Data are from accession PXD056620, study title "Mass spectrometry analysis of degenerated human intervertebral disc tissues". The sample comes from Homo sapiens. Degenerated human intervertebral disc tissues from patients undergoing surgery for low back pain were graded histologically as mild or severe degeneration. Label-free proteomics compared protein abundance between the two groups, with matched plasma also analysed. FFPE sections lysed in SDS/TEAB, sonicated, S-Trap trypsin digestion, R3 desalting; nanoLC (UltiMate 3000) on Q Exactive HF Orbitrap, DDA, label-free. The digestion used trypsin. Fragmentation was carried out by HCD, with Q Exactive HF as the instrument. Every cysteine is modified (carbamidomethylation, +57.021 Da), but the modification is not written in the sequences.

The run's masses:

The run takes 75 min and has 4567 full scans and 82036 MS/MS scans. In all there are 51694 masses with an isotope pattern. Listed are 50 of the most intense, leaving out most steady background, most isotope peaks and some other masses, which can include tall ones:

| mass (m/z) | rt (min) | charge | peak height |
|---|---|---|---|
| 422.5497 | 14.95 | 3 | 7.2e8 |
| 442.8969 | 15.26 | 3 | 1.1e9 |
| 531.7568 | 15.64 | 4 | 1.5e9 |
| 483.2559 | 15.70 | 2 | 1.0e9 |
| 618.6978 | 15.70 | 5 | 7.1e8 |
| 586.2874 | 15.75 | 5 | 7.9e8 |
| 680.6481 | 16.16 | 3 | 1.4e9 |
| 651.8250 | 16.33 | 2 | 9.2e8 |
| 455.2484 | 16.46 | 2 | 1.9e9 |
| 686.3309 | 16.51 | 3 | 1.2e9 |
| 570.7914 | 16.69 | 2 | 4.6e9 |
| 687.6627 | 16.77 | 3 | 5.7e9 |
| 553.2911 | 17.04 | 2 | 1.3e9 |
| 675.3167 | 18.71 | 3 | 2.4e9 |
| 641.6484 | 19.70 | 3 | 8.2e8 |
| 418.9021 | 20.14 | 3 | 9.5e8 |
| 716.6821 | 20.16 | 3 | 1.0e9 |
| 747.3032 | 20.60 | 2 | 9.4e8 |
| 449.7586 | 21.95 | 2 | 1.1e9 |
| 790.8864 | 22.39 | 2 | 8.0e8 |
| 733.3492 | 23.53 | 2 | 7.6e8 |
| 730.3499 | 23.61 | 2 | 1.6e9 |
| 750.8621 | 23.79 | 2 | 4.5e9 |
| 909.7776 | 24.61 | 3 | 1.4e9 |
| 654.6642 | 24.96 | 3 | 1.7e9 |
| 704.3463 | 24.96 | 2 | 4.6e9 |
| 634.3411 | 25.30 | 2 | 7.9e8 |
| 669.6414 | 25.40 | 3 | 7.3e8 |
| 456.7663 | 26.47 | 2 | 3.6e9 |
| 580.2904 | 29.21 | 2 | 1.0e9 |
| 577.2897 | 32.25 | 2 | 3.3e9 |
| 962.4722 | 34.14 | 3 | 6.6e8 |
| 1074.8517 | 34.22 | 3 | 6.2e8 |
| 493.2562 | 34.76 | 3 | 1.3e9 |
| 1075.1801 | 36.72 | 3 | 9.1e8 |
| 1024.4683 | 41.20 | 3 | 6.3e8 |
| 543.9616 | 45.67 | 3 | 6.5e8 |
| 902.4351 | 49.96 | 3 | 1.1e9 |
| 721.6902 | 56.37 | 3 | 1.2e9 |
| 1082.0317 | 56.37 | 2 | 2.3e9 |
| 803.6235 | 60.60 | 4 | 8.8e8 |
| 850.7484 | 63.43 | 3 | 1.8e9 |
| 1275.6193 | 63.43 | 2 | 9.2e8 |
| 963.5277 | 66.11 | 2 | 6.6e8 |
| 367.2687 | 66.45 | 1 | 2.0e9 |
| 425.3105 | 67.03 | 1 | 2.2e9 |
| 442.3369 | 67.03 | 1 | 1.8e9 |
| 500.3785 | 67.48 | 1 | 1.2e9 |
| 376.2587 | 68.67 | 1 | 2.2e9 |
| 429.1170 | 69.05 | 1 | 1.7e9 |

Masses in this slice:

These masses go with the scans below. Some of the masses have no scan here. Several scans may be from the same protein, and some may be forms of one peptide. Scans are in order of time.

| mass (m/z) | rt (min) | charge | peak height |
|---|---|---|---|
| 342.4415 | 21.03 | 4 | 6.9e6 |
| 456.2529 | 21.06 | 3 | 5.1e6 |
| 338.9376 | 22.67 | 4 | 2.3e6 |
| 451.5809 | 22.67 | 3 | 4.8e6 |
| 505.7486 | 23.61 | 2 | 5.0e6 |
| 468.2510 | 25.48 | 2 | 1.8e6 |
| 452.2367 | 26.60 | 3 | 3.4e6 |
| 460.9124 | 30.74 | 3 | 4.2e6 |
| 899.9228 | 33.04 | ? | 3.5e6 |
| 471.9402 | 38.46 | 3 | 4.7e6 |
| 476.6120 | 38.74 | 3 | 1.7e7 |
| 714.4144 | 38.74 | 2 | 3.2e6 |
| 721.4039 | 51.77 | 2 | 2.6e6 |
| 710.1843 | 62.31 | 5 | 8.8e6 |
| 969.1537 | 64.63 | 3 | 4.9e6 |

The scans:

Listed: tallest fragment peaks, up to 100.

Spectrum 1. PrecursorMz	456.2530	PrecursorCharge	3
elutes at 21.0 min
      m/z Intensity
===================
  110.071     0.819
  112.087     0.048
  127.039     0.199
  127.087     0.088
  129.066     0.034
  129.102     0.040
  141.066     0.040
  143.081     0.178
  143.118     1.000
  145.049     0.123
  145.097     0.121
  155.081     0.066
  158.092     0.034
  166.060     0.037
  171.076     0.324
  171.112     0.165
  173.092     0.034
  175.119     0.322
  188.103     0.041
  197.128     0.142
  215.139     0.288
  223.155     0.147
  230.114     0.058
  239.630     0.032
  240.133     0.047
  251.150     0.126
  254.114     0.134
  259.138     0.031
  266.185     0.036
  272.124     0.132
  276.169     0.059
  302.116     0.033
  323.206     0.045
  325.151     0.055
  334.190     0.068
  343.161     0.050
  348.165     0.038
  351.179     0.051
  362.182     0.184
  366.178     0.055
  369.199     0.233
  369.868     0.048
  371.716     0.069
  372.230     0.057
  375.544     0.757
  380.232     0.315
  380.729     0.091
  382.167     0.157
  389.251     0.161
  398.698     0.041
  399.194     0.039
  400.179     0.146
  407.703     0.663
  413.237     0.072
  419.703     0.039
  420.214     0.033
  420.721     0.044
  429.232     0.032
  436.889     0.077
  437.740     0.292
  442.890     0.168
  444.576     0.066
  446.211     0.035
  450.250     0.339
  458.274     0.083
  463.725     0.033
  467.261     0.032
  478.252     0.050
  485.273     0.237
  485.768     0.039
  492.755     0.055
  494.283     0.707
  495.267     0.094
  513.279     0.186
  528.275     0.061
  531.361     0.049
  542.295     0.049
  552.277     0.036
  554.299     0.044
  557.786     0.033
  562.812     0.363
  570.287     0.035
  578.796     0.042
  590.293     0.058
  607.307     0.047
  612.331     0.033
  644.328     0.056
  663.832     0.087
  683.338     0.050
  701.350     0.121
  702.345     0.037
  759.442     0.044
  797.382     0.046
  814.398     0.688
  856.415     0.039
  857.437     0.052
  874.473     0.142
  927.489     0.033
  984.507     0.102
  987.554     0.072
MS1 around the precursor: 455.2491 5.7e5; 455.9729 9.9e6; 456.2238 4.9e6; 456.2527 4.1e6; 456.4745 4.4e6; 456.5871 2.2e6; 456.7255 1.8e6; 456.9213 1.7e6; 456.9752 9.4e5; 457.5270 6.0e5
Marked peaks: 175.119 (y1+), 276.169 (y2+), 389.251 (y3+), 531.361 (y4+), 266.185 (y4++), 323.206 (y5++), 759.442 (y6+), 874.473 (y7+), 437.740 (y7++), 987.554 (y8+), 494.283 (y8++), 562.812 (y9++), 375.544 (y9+++), 413.237 (y10+++), 158.092 (y1-NH3+), 259.138 (y2-NH3+), 371.716 (y6-NH3++), 429.232 (y7-NH3++), 485.273 (y8-H2O++), 485.768 (y8-NH3++), 554.299 (y9-NH3++), 362.182 (b3-H2O+), 590.293 (b5-H2O+), 215.139 (a2+), 450.250 (precursor-H2O+++), 343.161 (int(LDN)), 366.178 (int(HLD)), 110.071 (immonium H), 112.087 (immonium R-NH3)
Proposed peptide: ELHLDNNK(me)LTR (very likely, 90%)

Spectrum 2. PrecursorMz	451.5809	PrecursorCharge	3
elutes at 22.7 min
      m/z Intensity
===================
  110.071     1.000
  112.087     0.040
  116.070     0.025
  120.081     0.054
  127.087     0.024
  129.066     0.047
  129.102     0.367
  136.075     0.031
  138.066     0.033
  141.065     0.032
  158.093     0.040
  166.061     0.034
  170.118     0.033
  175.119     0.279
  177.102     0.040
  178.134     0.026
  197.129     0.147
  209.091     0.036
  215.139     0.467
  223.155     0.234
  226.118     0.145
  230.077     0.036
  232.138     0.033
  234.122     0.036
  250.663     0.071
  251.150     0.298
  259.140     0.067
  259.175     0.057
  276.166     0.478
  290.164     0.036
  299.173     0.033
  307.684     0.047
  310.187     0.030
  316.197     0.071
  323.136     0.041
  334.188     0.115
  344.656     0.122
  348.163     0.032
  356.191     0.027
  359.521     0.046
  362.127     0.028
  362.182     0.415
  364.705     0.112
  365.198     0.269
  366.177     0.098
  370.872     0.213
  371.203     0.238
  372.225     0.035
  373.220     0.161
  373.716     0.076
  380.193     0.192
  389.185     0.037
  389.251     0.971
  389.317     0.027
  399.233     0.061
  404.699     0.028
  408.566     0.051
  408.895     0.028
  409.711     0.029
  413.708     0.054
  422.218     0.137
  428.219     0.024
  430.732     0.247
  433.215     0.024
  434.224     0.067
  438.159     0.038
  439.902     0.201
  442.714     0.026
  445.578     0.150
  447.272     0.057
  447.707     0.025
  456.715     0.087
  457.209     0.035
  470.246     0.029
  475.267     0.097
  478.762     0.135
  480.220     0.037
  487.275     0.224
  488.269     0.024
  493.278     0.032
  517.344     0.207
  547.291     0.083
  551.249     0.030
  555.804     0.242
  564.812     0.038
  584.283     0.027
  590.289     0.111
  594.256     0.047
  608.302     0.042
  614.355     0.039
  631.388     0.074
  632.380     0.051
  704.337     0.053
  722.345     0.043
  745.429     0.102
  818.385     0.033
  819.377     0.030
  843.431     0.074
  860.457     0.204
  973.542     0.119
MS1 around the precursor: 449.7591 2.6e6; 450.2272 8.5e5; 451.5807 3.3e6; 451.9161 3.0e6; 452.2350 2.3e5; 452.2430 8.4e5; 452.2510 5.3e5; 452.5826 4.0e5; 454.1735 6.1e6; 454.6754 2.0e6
Relative to scan 1, this peptide measures about 14.02 Da lighter. Shared peaks include that scan's y1+, y2+ and y3+. Moved by the same mass, divided by the ion's charge: scan 1's y4+ to 517.344, y4++ to 259.175, y5++ to 316.197, y6+ to 745.429, y7+ to 860.457.
Marked peaks: 175.119 (y1+), 276.166 (y2+), 389.251 (y3+), 517.344 (y4+), 259.175 (y4++), 631.388 (y5+), 316.197 (y5++), 745.429 (y6+), 373.220 (y6++), 860.457 (y7+), 430.732 (y7++), 973.542 (y8+), 487.275 (y8++), 555.804 (y9++), 370.872 (y9+++), 408.566 (y10+++), 380.193 (b3+), 493.278 (b4+), 608.302 (b5+), 722.345 (b6+), 158.093 (y1-NH3+), 259.140 (y2-NH3+), 372.225 (y3-NH3+), 250.663 (y4-NH3++), 614.355 (y5-NH3+), 307.684 (y5-NH3++), 364.705 (y6-NH3++), 843.431 (y7-NH3+), 422.218 (y7-NH3++), 478.762 (y8-NH3++), 547.291 (y9-NH3++), 362.182 (b3-H2O+), 475.267 (b4-H2O+), 590.289 (b5-H2O+), 704.337 (b6-H2O+), 818.385 (b7-H2O+), 215.139 (a2+), 445.578 (precursor-H2O+++), 223.155 (int(LH-CO)), 230.077 (int(DN)), 251.150 (int(LH)), 366.177 (int(HLD)), 480.220 (int(HLDN)), 110.071 (immonium H), 112.087 (immonium R-NH3), 371.203 (y9+++ isotope)
Proposed peptide: ELHLDNNKLTR (near certain, 99%)

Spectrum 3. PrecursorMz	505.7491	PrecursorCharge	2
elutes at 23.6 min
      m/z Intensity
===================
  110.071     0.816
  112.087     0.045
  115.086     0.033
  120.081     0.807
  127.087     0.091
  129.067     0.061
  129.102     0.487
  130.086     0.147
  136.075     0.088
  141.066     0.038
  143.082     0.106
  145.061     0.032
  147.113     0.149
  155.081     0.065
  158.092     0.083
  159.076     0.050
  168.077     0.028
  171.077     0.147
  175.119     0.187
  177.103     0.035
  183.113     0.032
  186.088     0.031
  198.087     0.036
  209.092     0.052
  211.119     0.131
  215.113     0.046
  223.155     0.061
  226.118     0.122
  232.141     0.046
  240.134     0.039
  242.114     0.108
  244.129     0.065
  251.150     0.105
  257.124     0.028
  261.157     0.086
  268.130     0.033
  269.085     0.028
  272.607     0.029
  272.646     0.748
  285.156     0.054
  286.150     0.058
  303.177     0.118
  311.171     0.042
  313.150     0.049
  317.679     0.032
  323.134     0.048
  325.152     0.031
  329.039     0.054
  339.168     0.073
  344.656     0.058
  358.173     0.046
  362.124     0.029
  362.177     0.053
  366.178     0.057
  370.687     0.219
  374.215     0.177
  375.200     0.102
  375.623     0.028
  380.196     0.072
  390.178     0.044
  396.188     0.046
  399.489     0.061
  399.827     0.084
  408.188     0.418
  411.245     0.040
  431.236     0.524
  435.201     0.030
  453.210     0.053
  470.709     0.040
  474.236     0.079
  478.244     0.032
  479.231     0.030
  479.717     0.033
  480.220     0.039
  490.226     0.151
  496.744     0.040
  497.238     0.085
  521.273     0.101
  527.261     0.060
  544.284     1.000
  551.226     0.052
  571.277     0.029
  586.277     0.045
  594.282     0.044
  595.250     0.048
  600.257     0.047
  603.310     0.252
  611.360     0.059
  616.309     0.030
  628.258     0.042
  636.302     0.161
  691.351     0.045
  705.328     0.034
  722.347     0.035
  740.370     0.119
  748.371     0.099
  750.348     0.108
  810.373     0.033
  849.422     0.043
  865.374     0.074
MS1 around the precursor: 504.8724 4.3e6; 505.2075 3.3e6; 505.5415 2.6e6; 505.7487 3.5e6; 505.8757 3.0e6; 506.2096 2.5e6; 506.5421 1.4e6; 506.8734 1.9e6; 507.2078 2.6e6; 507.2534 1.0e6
Marked peaks: 147.113 (y1+), 261.157 (y2+), 375.200 (y3+), 490.226 (y4+), 603.310 (y5+), 740.370 (y6+), 370.687 (y6++), 408.188 (b3+), 521.273 (b4+), 636.302 (b5+), 750.348 (b6+), 129.102 (y1-H2O+), 130.086 (y1-NH3+), 244.129 (y2-NH3+), 358.173 (y3-NH3+), 362.177 (y6-NH3++), 390.178 (b3-H2O+), 380.196 (a3+), 722.347 (a6+), 496.744 (precursor-H2O++), 497.238 (precursor-NH3++), 366.178 (int(HLD)), 480.220 (int(HLDN)), 110.071 (immonium H)
Proposed peptide: (fo)-ELHLDNNK (very likely, 85%) or something unlisted (long shot, 15%)

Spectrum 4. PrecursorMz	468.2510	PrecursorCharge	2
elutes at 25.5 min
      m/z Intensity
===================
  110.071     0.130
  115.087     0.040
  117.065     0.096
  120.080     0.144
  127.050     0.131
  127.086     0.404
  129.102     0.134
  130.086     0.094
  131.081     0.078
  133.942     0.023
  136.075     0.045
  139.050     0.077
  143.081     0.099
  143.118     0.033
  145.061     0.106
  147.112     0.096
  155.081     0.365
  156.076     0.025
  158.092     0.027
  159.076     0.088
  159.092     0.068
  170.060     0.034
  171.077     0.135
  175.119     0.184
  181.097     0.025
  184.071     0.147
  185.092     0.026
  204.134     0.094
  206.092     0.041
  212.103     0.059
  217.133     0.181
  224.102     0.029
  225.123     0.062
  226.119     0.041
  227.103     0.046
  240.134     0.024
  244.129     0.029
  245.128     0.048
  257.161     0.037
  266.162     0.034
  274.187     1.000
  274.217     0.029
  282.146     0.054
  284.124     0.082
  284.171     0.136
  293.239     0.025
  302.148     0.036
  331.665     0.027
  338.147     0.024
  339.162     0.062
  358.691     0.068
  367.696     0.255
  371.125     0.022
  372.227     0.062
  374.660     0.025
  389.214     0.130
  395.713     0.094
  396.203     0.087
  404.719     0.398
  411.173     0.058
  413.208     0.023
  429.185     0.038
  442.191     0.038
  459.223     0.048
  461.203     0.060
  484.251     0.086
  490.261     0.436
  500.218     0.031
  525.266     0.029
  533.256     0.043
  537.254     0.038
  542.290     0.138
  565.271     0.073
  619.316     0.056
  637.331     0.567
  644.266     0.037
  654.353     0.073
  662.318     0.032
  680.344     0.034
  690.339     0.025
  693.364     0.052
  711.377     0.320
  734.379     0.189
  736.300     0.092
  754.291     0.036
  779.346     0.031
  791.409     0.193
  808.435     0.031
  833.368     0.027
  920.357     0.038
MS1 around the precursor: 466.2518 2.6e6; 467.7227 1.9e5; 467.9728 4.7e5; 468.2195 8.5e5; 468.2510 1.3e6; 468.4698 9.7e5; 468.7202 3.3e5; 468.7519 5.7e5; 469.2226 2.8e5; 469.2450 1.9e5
Marked peaks: 147.112 (y1+), 284.171 (y2+), 413.208 (y3+), 484.251 (y4+), 654.353 (y6+), 711.377 (y7+), 808.435 (y8+), 404.719 (y8++), 225.123 (b2+), 282.146 (b3+), 339.162 (b4+), 129.102 (y1-H2O+), 130.086 (y1-NH3+), 266.162 (y2-H2O+), 637.331 (y6-NH3+), 693.364 (y7-H2O+), 791.409 (y8-NH3+), 395.713 (y8-H2O++), 396.203 (y8-NH3++), 212.103 (int(PGG)), 338.147 (int(AEH)), 525.266 (int(PGGLAE)), 110.071 (immonium H)
Proposed peptide: (fo)-VPGGLAEHK (very likely, 85%) or something unlisted (long shot, 15%)

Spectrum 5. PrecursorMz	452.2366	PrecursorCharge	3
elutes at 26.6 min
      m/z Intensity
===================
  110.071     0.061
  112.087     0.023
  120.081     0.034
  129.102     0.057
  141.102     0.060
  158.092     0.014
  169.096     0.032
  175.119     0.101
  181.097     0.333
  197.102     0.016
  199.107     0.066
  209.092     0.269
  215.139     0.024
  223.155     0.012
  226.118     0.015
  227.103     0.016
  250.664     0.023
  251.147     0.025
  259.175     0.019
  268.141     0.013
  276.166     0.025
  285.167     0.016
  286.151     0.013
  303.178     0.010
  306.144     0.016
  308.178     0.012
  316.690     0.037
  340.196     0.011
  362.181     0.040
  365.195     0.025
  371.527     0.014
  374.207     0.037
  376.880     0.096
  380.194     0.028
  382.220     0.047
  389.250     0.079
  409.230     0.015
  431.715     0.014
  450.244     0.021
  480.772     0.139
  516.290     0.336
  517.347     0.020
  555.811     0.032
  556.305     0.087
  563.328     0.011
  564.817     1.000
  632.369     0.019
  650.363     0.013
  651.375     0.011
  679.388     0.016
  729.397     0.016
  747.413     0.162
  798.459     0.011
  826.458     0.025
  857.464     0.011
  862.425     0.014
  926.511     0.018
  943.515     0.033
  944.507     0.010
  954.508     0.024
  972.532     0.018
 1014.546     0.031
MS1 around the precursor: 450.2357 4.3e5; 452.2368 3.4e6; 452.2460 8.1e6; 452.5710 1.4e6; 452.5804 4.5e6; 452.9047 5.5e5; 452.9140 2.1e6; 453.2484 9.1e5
Relative to scan 2, this peptide measures about 1.97 Da heavier. Recurring here: scan 2's b3+, y1+, y2+, y3+, y4+ and y4++. Moved by the same mass, divided by the ion's charge: that scan's y6+ to 747.413, y6++ to 374.207, y7+ to 862.425, y7++ to 431.715, y9+++ to 371.527.
Marked peaks: 175.119 (y1+), 276.166 (y2+), 389.250 (y3+), 517.347 (y4+), 259.175 (y4++), 632.369 (y5+), 316.690 (y5++), 747.413 (y6+), 374.207 (y6++), 862.425 (y7+), 431.715 (y7++), 371.527 (y9+++), 380.194 (b3+), 158.092 (y1-NH3+), 250.664 (y4-NH3++), 308.178 (y5-NH3++), 729.397 (y6-H2O+), 365.195 (y6-H2O++), 362.181 (b3-H2O+), 215.139 (a2+), 110.071 (immonium H), 112.087 (immonium R-NH3)
Proposed peptide: ELHLDN(deam)N(deam)KLTR (near certain, 98%)

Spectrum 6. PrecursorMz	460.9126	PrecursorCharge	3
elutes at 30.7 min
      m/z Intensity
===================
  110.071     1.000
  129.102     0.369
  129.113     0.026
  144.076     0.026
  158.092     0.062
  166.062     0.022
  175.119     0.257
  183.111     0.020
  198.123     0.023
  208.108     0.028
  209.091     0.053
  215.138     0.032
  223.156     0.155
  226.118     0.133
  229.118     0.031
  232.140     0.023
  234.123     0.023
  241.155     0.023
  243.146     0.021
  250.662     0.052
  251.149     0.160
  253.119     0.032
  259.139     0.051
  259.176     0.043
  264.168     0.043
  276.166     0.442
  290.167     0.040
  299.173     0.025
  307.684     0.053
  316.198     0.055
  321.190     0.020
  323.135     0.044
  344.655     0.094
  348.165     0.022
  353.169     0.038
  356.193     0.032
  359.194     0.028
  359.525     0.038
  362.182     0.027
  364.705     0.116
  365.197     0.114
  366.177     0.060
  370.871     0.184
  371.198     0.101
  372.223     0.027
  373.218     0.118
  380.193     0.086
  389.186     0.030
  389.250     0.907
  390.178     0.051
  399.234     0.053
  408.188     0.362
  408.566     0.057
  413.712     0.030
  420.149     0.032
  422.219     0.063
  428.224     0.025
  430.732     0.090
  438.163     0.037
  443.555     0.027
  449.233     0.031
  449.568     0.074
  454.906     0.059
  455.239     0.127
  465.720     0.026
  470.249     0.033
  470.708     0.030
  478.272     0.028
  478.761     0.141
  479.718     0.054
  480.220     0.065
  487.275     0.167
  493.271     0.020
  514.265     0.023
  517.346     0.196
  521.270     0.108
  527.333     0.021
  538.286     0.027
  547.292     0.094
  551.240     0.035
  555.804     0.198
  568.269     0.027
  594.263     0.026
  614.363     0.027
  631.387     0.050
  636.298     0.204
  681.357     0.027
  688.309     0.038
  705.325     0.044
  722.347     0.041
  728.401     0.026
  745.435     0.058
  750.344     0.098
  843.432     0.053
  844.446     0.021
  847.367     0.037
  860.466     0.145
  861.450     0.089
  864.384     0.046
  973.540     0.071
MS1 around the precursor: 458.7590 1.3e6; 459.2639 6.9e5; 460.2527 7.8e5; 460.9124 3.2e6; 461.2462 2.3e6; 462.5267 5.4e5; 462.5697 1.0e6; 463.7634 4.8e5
Relative to scan 2, the neutral mass is about 28.00 Da heavier. The peaks in common include scan 2's y6++, y7+, y7++, y8+, y8++, y9++, y9+++ and y10+++. Moved by the same mass: scan 2's b3+ to 408.188, b4+ to 521.270, b5+ to 636.298, b6+ to 750.344.
Marked peaks: 175.119 (y1+), 276.166 (y2+), 389.250 (y3+), 517.346 (y4+), 259.176 (y4++), 631.387 (y5+), 316.198 (y5++), 745.435 (y6+), 373.218 (y6++), 860.466 (y7+), 430.732 (y7++), 973.540 (y8+), 487.275 (y8++), 555.804 (y9++), 370.871 (y9+++), 408.566 (y10+++), 408.188 (b3+), 521.270 (b4+), 636.298 (b5+), 750.344 (b6+), 864.384 (b7+), 158.092 (y1-NH3+), 259.139 (y2-NH3+), 372.223 (y3-NH3+), 250.662 (y4-NH3++), 614.363 (y5-NH3+), 307.684 (y5-NH3++), 728.401 (y6-NH3+), 364.705 (y6-NH3++), 843.432 (y7-NH3+), 422.219 (y7-NH3++), 478.272 (y8-H2O++), 478.761 (y8-NH3++), 547.292 (y9-NH3++), 253.119 (b2-H2O+), 390.178 (b3-H2O+), 380.193 (a3+), 722.347 (a6+), 454.906 (precursor-H2O+++), 455.239 (precursor-NH3+++), 215.138 (int(LT)), 223.156 (int(LH-CO)), 229.118 (int(LD)), 243.146 (int(NK)), 251.149 (int(LH)), 366.177 (int(HLD)), 480.220 (int(HLDN)), 110.071 (immonium H), 129.113 (immonium R)
Proposed peptide: (fo)-ELHLDNNKLTR (very likely, 85%) or something unlisted (long shot, 15%)

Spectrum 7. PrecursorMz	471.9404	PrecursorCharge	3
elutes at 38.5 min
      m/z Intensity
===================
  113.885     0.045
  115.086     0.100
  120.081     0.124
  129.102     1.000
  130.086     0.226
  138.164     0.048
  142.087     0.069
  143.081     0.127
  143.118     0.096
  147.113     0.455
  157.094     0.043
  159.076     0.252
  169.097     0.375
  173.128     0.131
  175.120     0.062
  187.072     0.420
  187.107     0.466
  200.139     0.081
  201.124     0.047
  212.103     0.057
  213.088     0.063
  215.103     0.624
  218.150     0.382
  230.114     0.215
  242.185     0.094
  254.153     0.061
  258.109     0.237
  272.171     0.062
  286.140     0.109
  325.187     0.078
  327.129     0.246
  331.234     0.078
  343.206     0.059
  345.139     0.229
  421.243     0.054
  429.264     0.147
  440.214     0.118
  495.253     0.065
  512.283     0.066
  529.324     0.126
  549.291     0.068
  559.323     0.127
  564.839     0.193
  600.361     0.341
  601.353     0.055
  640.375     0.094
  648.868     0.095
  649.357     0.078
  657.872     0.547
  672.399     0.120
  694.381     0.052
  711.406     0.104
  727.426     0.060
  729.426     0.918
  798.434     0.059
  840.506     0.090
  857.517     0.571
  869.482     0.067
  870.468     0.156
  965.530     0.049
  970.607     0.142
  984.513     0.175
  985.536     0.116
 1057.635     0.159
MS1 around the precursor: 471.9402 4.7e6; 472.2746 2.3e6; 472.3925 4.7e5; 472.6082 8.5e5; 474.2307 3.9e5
Marked peaks: 147.113 (y1+), 218.150 (y2+), 331.234 (y3+), 559.323 (y5+), 672.399 (y6+), 729.426 (y7+), 857.517 (y8+), 429.264 (y8++), 970.607 (y9+), 1057.635 (y10+), 529.324 (y10++), 564.839 (y11++), 600.361 (y12++), 657.872 (y13++), 215.103 (b2+), 286.140 (b3+), 129.102 (y1-H2O+), 130.086 (y1-NH3+), 200.139 (y2-H2O+), 201.124 (y2-NH3+), 840.506 (y8-NH3+), 648.868 (y13-H2O++), 649.357 (y13-NH3++), 187.107 (a2+), 115.086 (int(AA-CO)), 143.081 (int(AA)), 159.076 (int(AS)), 187.072 (int(DA)), 212.103 (int(AAS-H2O)), 230.114 (int(AAS)), 242.185 (int(LK)), 258.109 (int(DAA)), 345.139 (int(DAAS))
Proposed peptide: VDAASLKGLNNLAK (near certain, 99%)

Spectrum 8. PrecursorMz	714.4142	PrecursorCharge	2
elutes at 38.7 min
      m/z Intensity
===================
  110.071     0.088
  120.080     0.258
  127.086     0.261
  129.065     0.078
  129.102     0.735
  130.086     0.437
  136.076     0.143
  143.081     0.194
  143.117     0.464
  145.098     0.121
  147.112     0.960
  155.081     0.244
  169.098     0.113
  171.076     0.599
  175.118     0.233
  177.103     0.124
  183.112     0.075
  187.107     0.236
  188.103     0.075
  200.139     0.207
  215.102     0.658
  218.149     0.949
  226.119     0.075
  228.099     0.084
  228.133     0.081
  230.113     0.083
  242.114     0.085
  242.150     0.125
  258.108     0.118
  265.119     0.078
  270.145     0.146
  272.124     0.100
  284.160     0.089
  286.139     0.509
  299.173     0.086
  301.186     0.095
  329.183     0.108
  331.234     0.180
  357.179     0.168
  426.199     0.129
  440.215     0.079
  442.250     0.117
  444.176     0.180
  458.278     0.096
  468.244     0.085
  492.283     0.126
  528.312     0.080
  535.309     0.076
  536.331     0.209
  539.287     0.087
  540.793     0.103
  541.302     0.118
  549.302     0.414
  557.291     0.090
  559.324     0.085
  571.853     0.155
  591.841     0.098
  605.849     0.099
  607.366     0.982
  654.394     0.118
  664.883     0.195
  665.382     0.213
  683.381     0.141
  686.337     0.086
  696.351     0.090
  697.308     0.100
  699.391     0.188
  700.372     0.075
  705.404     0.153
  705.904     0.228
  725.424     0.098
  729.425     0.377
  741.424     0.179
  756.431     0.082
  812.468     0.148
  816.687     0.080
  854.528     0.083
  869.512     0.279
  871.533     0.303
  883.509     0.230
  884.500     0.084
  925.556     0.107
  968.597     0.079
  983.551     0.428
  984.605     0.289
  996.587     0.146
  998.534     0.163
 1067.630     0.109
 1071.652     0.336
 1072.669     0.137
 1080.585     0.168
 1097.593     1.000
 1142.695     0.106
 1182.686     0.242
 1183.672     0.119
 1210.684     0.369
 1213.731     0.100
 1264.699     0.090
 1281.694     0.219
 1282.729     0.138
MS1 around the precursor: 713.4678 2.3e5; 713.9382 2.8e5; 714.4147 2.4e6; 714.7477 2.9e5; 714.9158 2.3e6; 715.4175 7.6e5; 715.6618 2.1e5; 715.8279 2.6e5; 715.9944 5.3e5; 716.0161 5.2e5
Compared with scan 7, this peptide measures about 14.01 Da heavier. The peaks in common include that scan's b2+, b3+, y1+, y2+, y3+, y5+ and y7+. Moved by the same mass, divided by the ion's charge: scan 7's y8+ to 871.533, y9+ to 984.605, y10+ to 1071.652, y10++ to 536.331, y11++ to 571.853.
Marked peaks: 147.112 (y1+), 218.149 (y2+), 331.234 (y3+), 559.324 (y5+), 729.425 (y7+), 871.533 (y8+), 984.605 (y9+), 1071.652 (y10+), 536.331 (y10++), 1142.695 (y11+), 571.853 (y11++), 1213.731 (y12+), 607.366 (y12++), 664.883 (y13++), 215.102 (b2+), 286.139 (b3+), 357.179 (b4+), 557.291 (b6+), 699.391 (b7+), 756.431 (b8+), 869.512 (b9+), 983.551 (b10+), 492.283 (b10++), 1097.593 (b11+), 549.302 (b11++), 1210.684 (b12+), 605.849 (b12++), 1281.694 (b13+), 129.102 (y1-H2O+), 130.086 (y1-NH3+), 200.139 (y2-H2O+), 426.199 (b5-H2O+), 539.287 (b6-H2O+), 1080.585 (b11-NH3+), 540.793 (b11-NH3++), 1264.699 (b13-NH3+), 187.107 (a2+), 329.183 (a4+), 1182.686 (a12+), 705.404 (precursor-H2O++), 705.904 (precursor-NH3++), 143.081 (int(AA)), 228.133 (int(LN)), 230.113 (int(AAS)), 258.108 (int(DAA)), 299.173 (int(NLA)), 665.382 (y13++ isotope)
Proposed peptide: VDAASLK(me)GLNNLAK (very likely, 90%)

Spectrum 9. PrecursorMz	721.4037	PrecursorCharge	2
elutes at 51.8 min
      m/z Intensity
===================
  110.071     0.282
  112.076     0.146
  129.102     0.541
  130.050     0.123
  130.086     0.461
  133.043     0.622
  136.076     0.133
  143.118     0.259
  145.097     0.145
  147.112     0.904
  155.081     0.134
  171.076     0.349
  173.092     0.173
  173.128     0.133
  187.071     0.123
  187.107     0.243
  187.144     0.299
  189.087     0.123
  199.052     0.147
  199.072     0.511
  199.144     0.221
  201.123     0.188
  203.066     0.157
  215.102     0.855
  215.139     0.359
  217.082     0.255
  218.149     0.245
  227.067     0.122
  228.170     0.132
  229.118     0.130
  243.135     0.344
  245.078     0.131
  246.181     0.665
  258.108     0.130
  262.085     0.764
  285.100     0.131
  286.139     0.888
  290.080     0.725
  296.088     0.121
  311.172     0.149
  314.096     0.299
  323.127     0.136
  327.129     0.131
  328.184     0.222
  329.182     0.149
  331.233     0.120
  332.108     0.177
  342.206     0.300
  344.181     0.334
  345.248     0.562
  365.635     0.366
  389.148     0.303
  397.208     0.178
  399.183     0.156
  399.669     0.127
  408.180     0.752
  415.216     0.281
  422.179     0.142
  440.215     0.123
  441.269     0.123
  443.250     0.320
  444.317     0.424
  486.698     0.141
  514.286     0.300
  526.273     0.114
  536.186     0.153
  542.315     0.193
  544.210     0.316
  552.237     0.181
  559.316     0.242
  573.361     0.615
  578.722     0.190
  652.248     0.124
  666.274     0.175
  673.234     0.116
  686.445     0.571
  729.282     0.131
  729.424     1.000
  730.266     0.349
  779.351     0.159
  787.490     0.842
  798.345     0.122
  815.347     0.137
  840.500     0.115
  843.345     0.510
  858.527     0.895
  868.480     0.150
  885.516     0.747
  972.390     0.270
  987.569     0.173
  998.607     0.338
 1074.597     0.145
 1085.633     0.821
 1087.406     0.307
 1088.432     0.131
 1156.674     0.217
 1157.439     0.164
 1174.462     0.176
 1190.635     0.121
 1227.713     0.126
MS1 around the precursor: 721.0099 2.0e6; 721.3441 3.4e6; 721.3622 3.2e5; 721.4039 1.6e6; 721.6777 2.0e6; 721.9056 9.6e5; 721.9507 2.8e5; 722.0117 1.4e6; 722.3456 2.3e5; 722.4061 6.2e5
Against scan 7, the neutral mass is about 27.99 Da heavier. Shared peaks include scan 7's b2+, b3+, y1+, y2+, y3+, y5+ and y7+. Moved by the same mass: that scan's y8+ to 885.516, y9+ to 998.607, y10+ to 1085.633.
Marked peaks: 147.112 (y1+), 218.149 (y2+), 331.233 (y3+), 559.316 (y5+), 729.424 (y7+), 885.516 (y8+), 998.607 (y9+), 1085.633 (y10+), 1156.674 (y11+), 1227.713 (y12+), 215.102 (b2+), 286.139 (b3+), 129.102 (y1-H2O+), 130.086 (y1-NH3+), 201.123 (y2-NH3+), 868.480 (y8-NH3+), 187.107 (a2+), 258.108 (int(DAA))
Proposed peptide: VDAASLK(fo)GLNNLAK (very likely, 90%)

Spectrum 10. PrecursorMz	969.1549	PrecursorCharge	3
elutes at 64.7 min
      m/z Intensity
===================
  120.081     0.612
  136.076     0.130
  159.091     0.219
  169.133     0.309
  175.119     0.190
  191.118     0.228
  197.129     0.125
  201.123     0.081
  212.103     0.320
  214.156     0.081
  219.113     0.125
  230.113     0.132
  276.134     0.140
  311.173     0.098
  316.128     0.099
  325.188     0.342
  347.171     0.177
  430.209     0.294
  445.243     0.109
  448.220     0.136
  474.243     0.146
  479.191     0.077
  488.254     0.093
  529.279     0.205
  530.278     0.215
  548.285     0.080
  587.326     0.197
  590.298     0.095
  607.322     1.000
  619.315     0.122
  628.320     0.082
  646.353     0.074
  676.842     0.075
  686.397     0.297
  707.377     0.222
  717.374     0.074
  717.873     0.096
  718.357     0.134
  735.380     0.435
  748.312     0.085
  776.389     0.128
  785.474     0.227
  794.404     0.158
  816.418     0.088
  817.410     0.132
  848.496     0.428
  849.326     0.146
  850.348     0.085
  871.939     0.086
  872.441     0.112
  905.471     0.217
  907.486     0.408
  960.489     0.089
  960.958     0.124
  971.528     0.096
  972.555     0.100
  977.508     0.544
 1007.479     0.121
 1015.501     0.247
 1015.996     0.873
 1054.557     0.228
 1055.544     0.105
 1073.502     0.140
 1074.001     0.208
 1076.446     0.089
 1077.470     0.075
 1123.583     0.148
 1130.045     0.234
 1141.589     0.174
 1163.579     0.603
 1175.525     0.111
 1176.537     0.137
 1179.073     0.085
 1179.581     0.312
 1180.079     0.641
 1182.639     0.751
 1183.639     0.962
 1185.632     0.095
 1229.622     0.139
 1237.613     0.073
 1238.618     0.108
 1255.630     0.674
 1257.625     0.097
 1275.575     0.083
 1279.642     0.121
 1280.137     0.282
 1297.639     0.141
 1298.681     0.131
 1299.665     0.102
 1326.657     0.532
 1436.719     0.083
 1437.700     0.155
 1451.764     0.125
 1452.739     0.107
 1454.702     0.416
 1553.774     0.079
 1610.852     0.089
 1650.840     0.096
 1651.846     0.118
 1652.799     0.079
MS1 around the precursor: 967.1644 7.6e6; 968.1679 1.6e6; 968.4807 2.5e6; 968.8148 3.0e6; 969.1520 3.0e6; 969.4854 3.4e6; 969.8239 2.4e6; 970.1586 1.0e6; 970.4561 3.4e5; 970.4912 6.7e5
Marked peaks: 175.119 (y1+), 607.322 (y5+), 735.380 (y6+), 977.508 (y8+), 1163.579 (y9+), 1326.657 (y10+), 1454.702 (y11+), 1553.774 (y12+), 1650.840 (y13+), 214.156 (b2+), 707.377 (b7+), 794.404 (b8+), 907.486 (b9+), 1054.557 (b10+), 1141.589 (b11+), 1255.630 (b12+), 628.320 (b12++), 676.842 (b13++), 1451.764 (b14+), 871.939 (b16++), 717.374 (y6-H2O+), 718.357 (y6-NH3+), 960.489 (y8-NH3+), 1436.719 (y11-H2O+), 1437.700 (y11-NH3+), 817.410 (y13-NH3++), 197.129 (b2-NH3+), 590.298 (b6-H2O+), 776.389 (b8-H2O+), 445.243 (b9-H2O++), 1123.583 (b11-H2O+), 1237.613 (b12-H2O+), 1238.618 (b12-NH3+), 619.315 (b12-H2O++), 717.873 (b14-NH3++), 201.123 (int(SL)), 212.103 (int(NP)), 311.173 (int(NPV)), 316.128 (int(WE)), 325.188 (int(PVQ)), 479.191 (int(YWE)), 488.254 (int(PVQY)), 120.081 (immonium F), 136.076 (immonium Y), 159.091 (immonium W), 872.441 (b16++ isotope), 1651.846 (y13+ isotope)
Proposed peptide: K(me)ASYSGVSLFSNPVQYWEIQPSTFR (very likely, 85%) or something unlisted (long shot, 15%)

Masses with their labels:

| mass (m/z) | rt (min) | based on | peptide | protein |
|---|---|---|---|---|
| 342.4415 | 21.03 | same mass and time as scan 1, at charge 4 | ELHLDNNK(me)LTR | DCN |
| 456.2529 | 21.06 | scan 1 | ELHLDNNK(me)LTR | DCN |
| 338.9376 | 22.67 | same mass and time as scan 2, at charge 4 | ELHLDNNKLTR | DCN |
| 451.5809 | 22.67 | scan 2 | ELHLDNNKLTR | DCN |
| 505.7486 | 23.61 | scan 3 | (fo)-ELHLDNNK | DCN (or a close relative) |
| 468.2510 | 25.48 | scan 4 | (fo)-VPGGLAEHK | DCN |
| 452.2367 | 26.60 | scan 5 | ELHLDN(deam)N(deam)KLTR | DCN |
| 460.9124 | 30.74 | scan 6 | (fo)-ELHLDNNKLTR | DCN |
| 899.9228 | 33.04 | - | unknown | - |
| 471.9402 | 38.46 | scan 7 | VDAASLKGLNNLAK | DCN |
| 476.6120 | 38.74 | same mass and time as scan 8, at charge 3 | VDAASLK(me)GLNNLAK | DCN |
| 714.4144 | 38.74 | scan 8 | VDAASLK(me)GLNNLAK | DCN |
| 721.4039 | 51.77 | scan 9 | VDAASLK(fo)GLNNLAK | DCN |
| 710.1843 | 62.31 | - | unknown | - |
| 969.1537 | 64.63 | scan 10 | K(me)ASYSGVSLFSNPVQYWEIQPSTFR | DCN |

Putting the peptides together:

- Scans 1, 2, 3, 4, 5, 6, 7, 8, 9 and 10: 5 peptides of Decorin (DCN, P07585). These scans cover residues 236-249, 273-292 and 321-345 of its 359 residues. 1 of the peptides could also come from a close relative.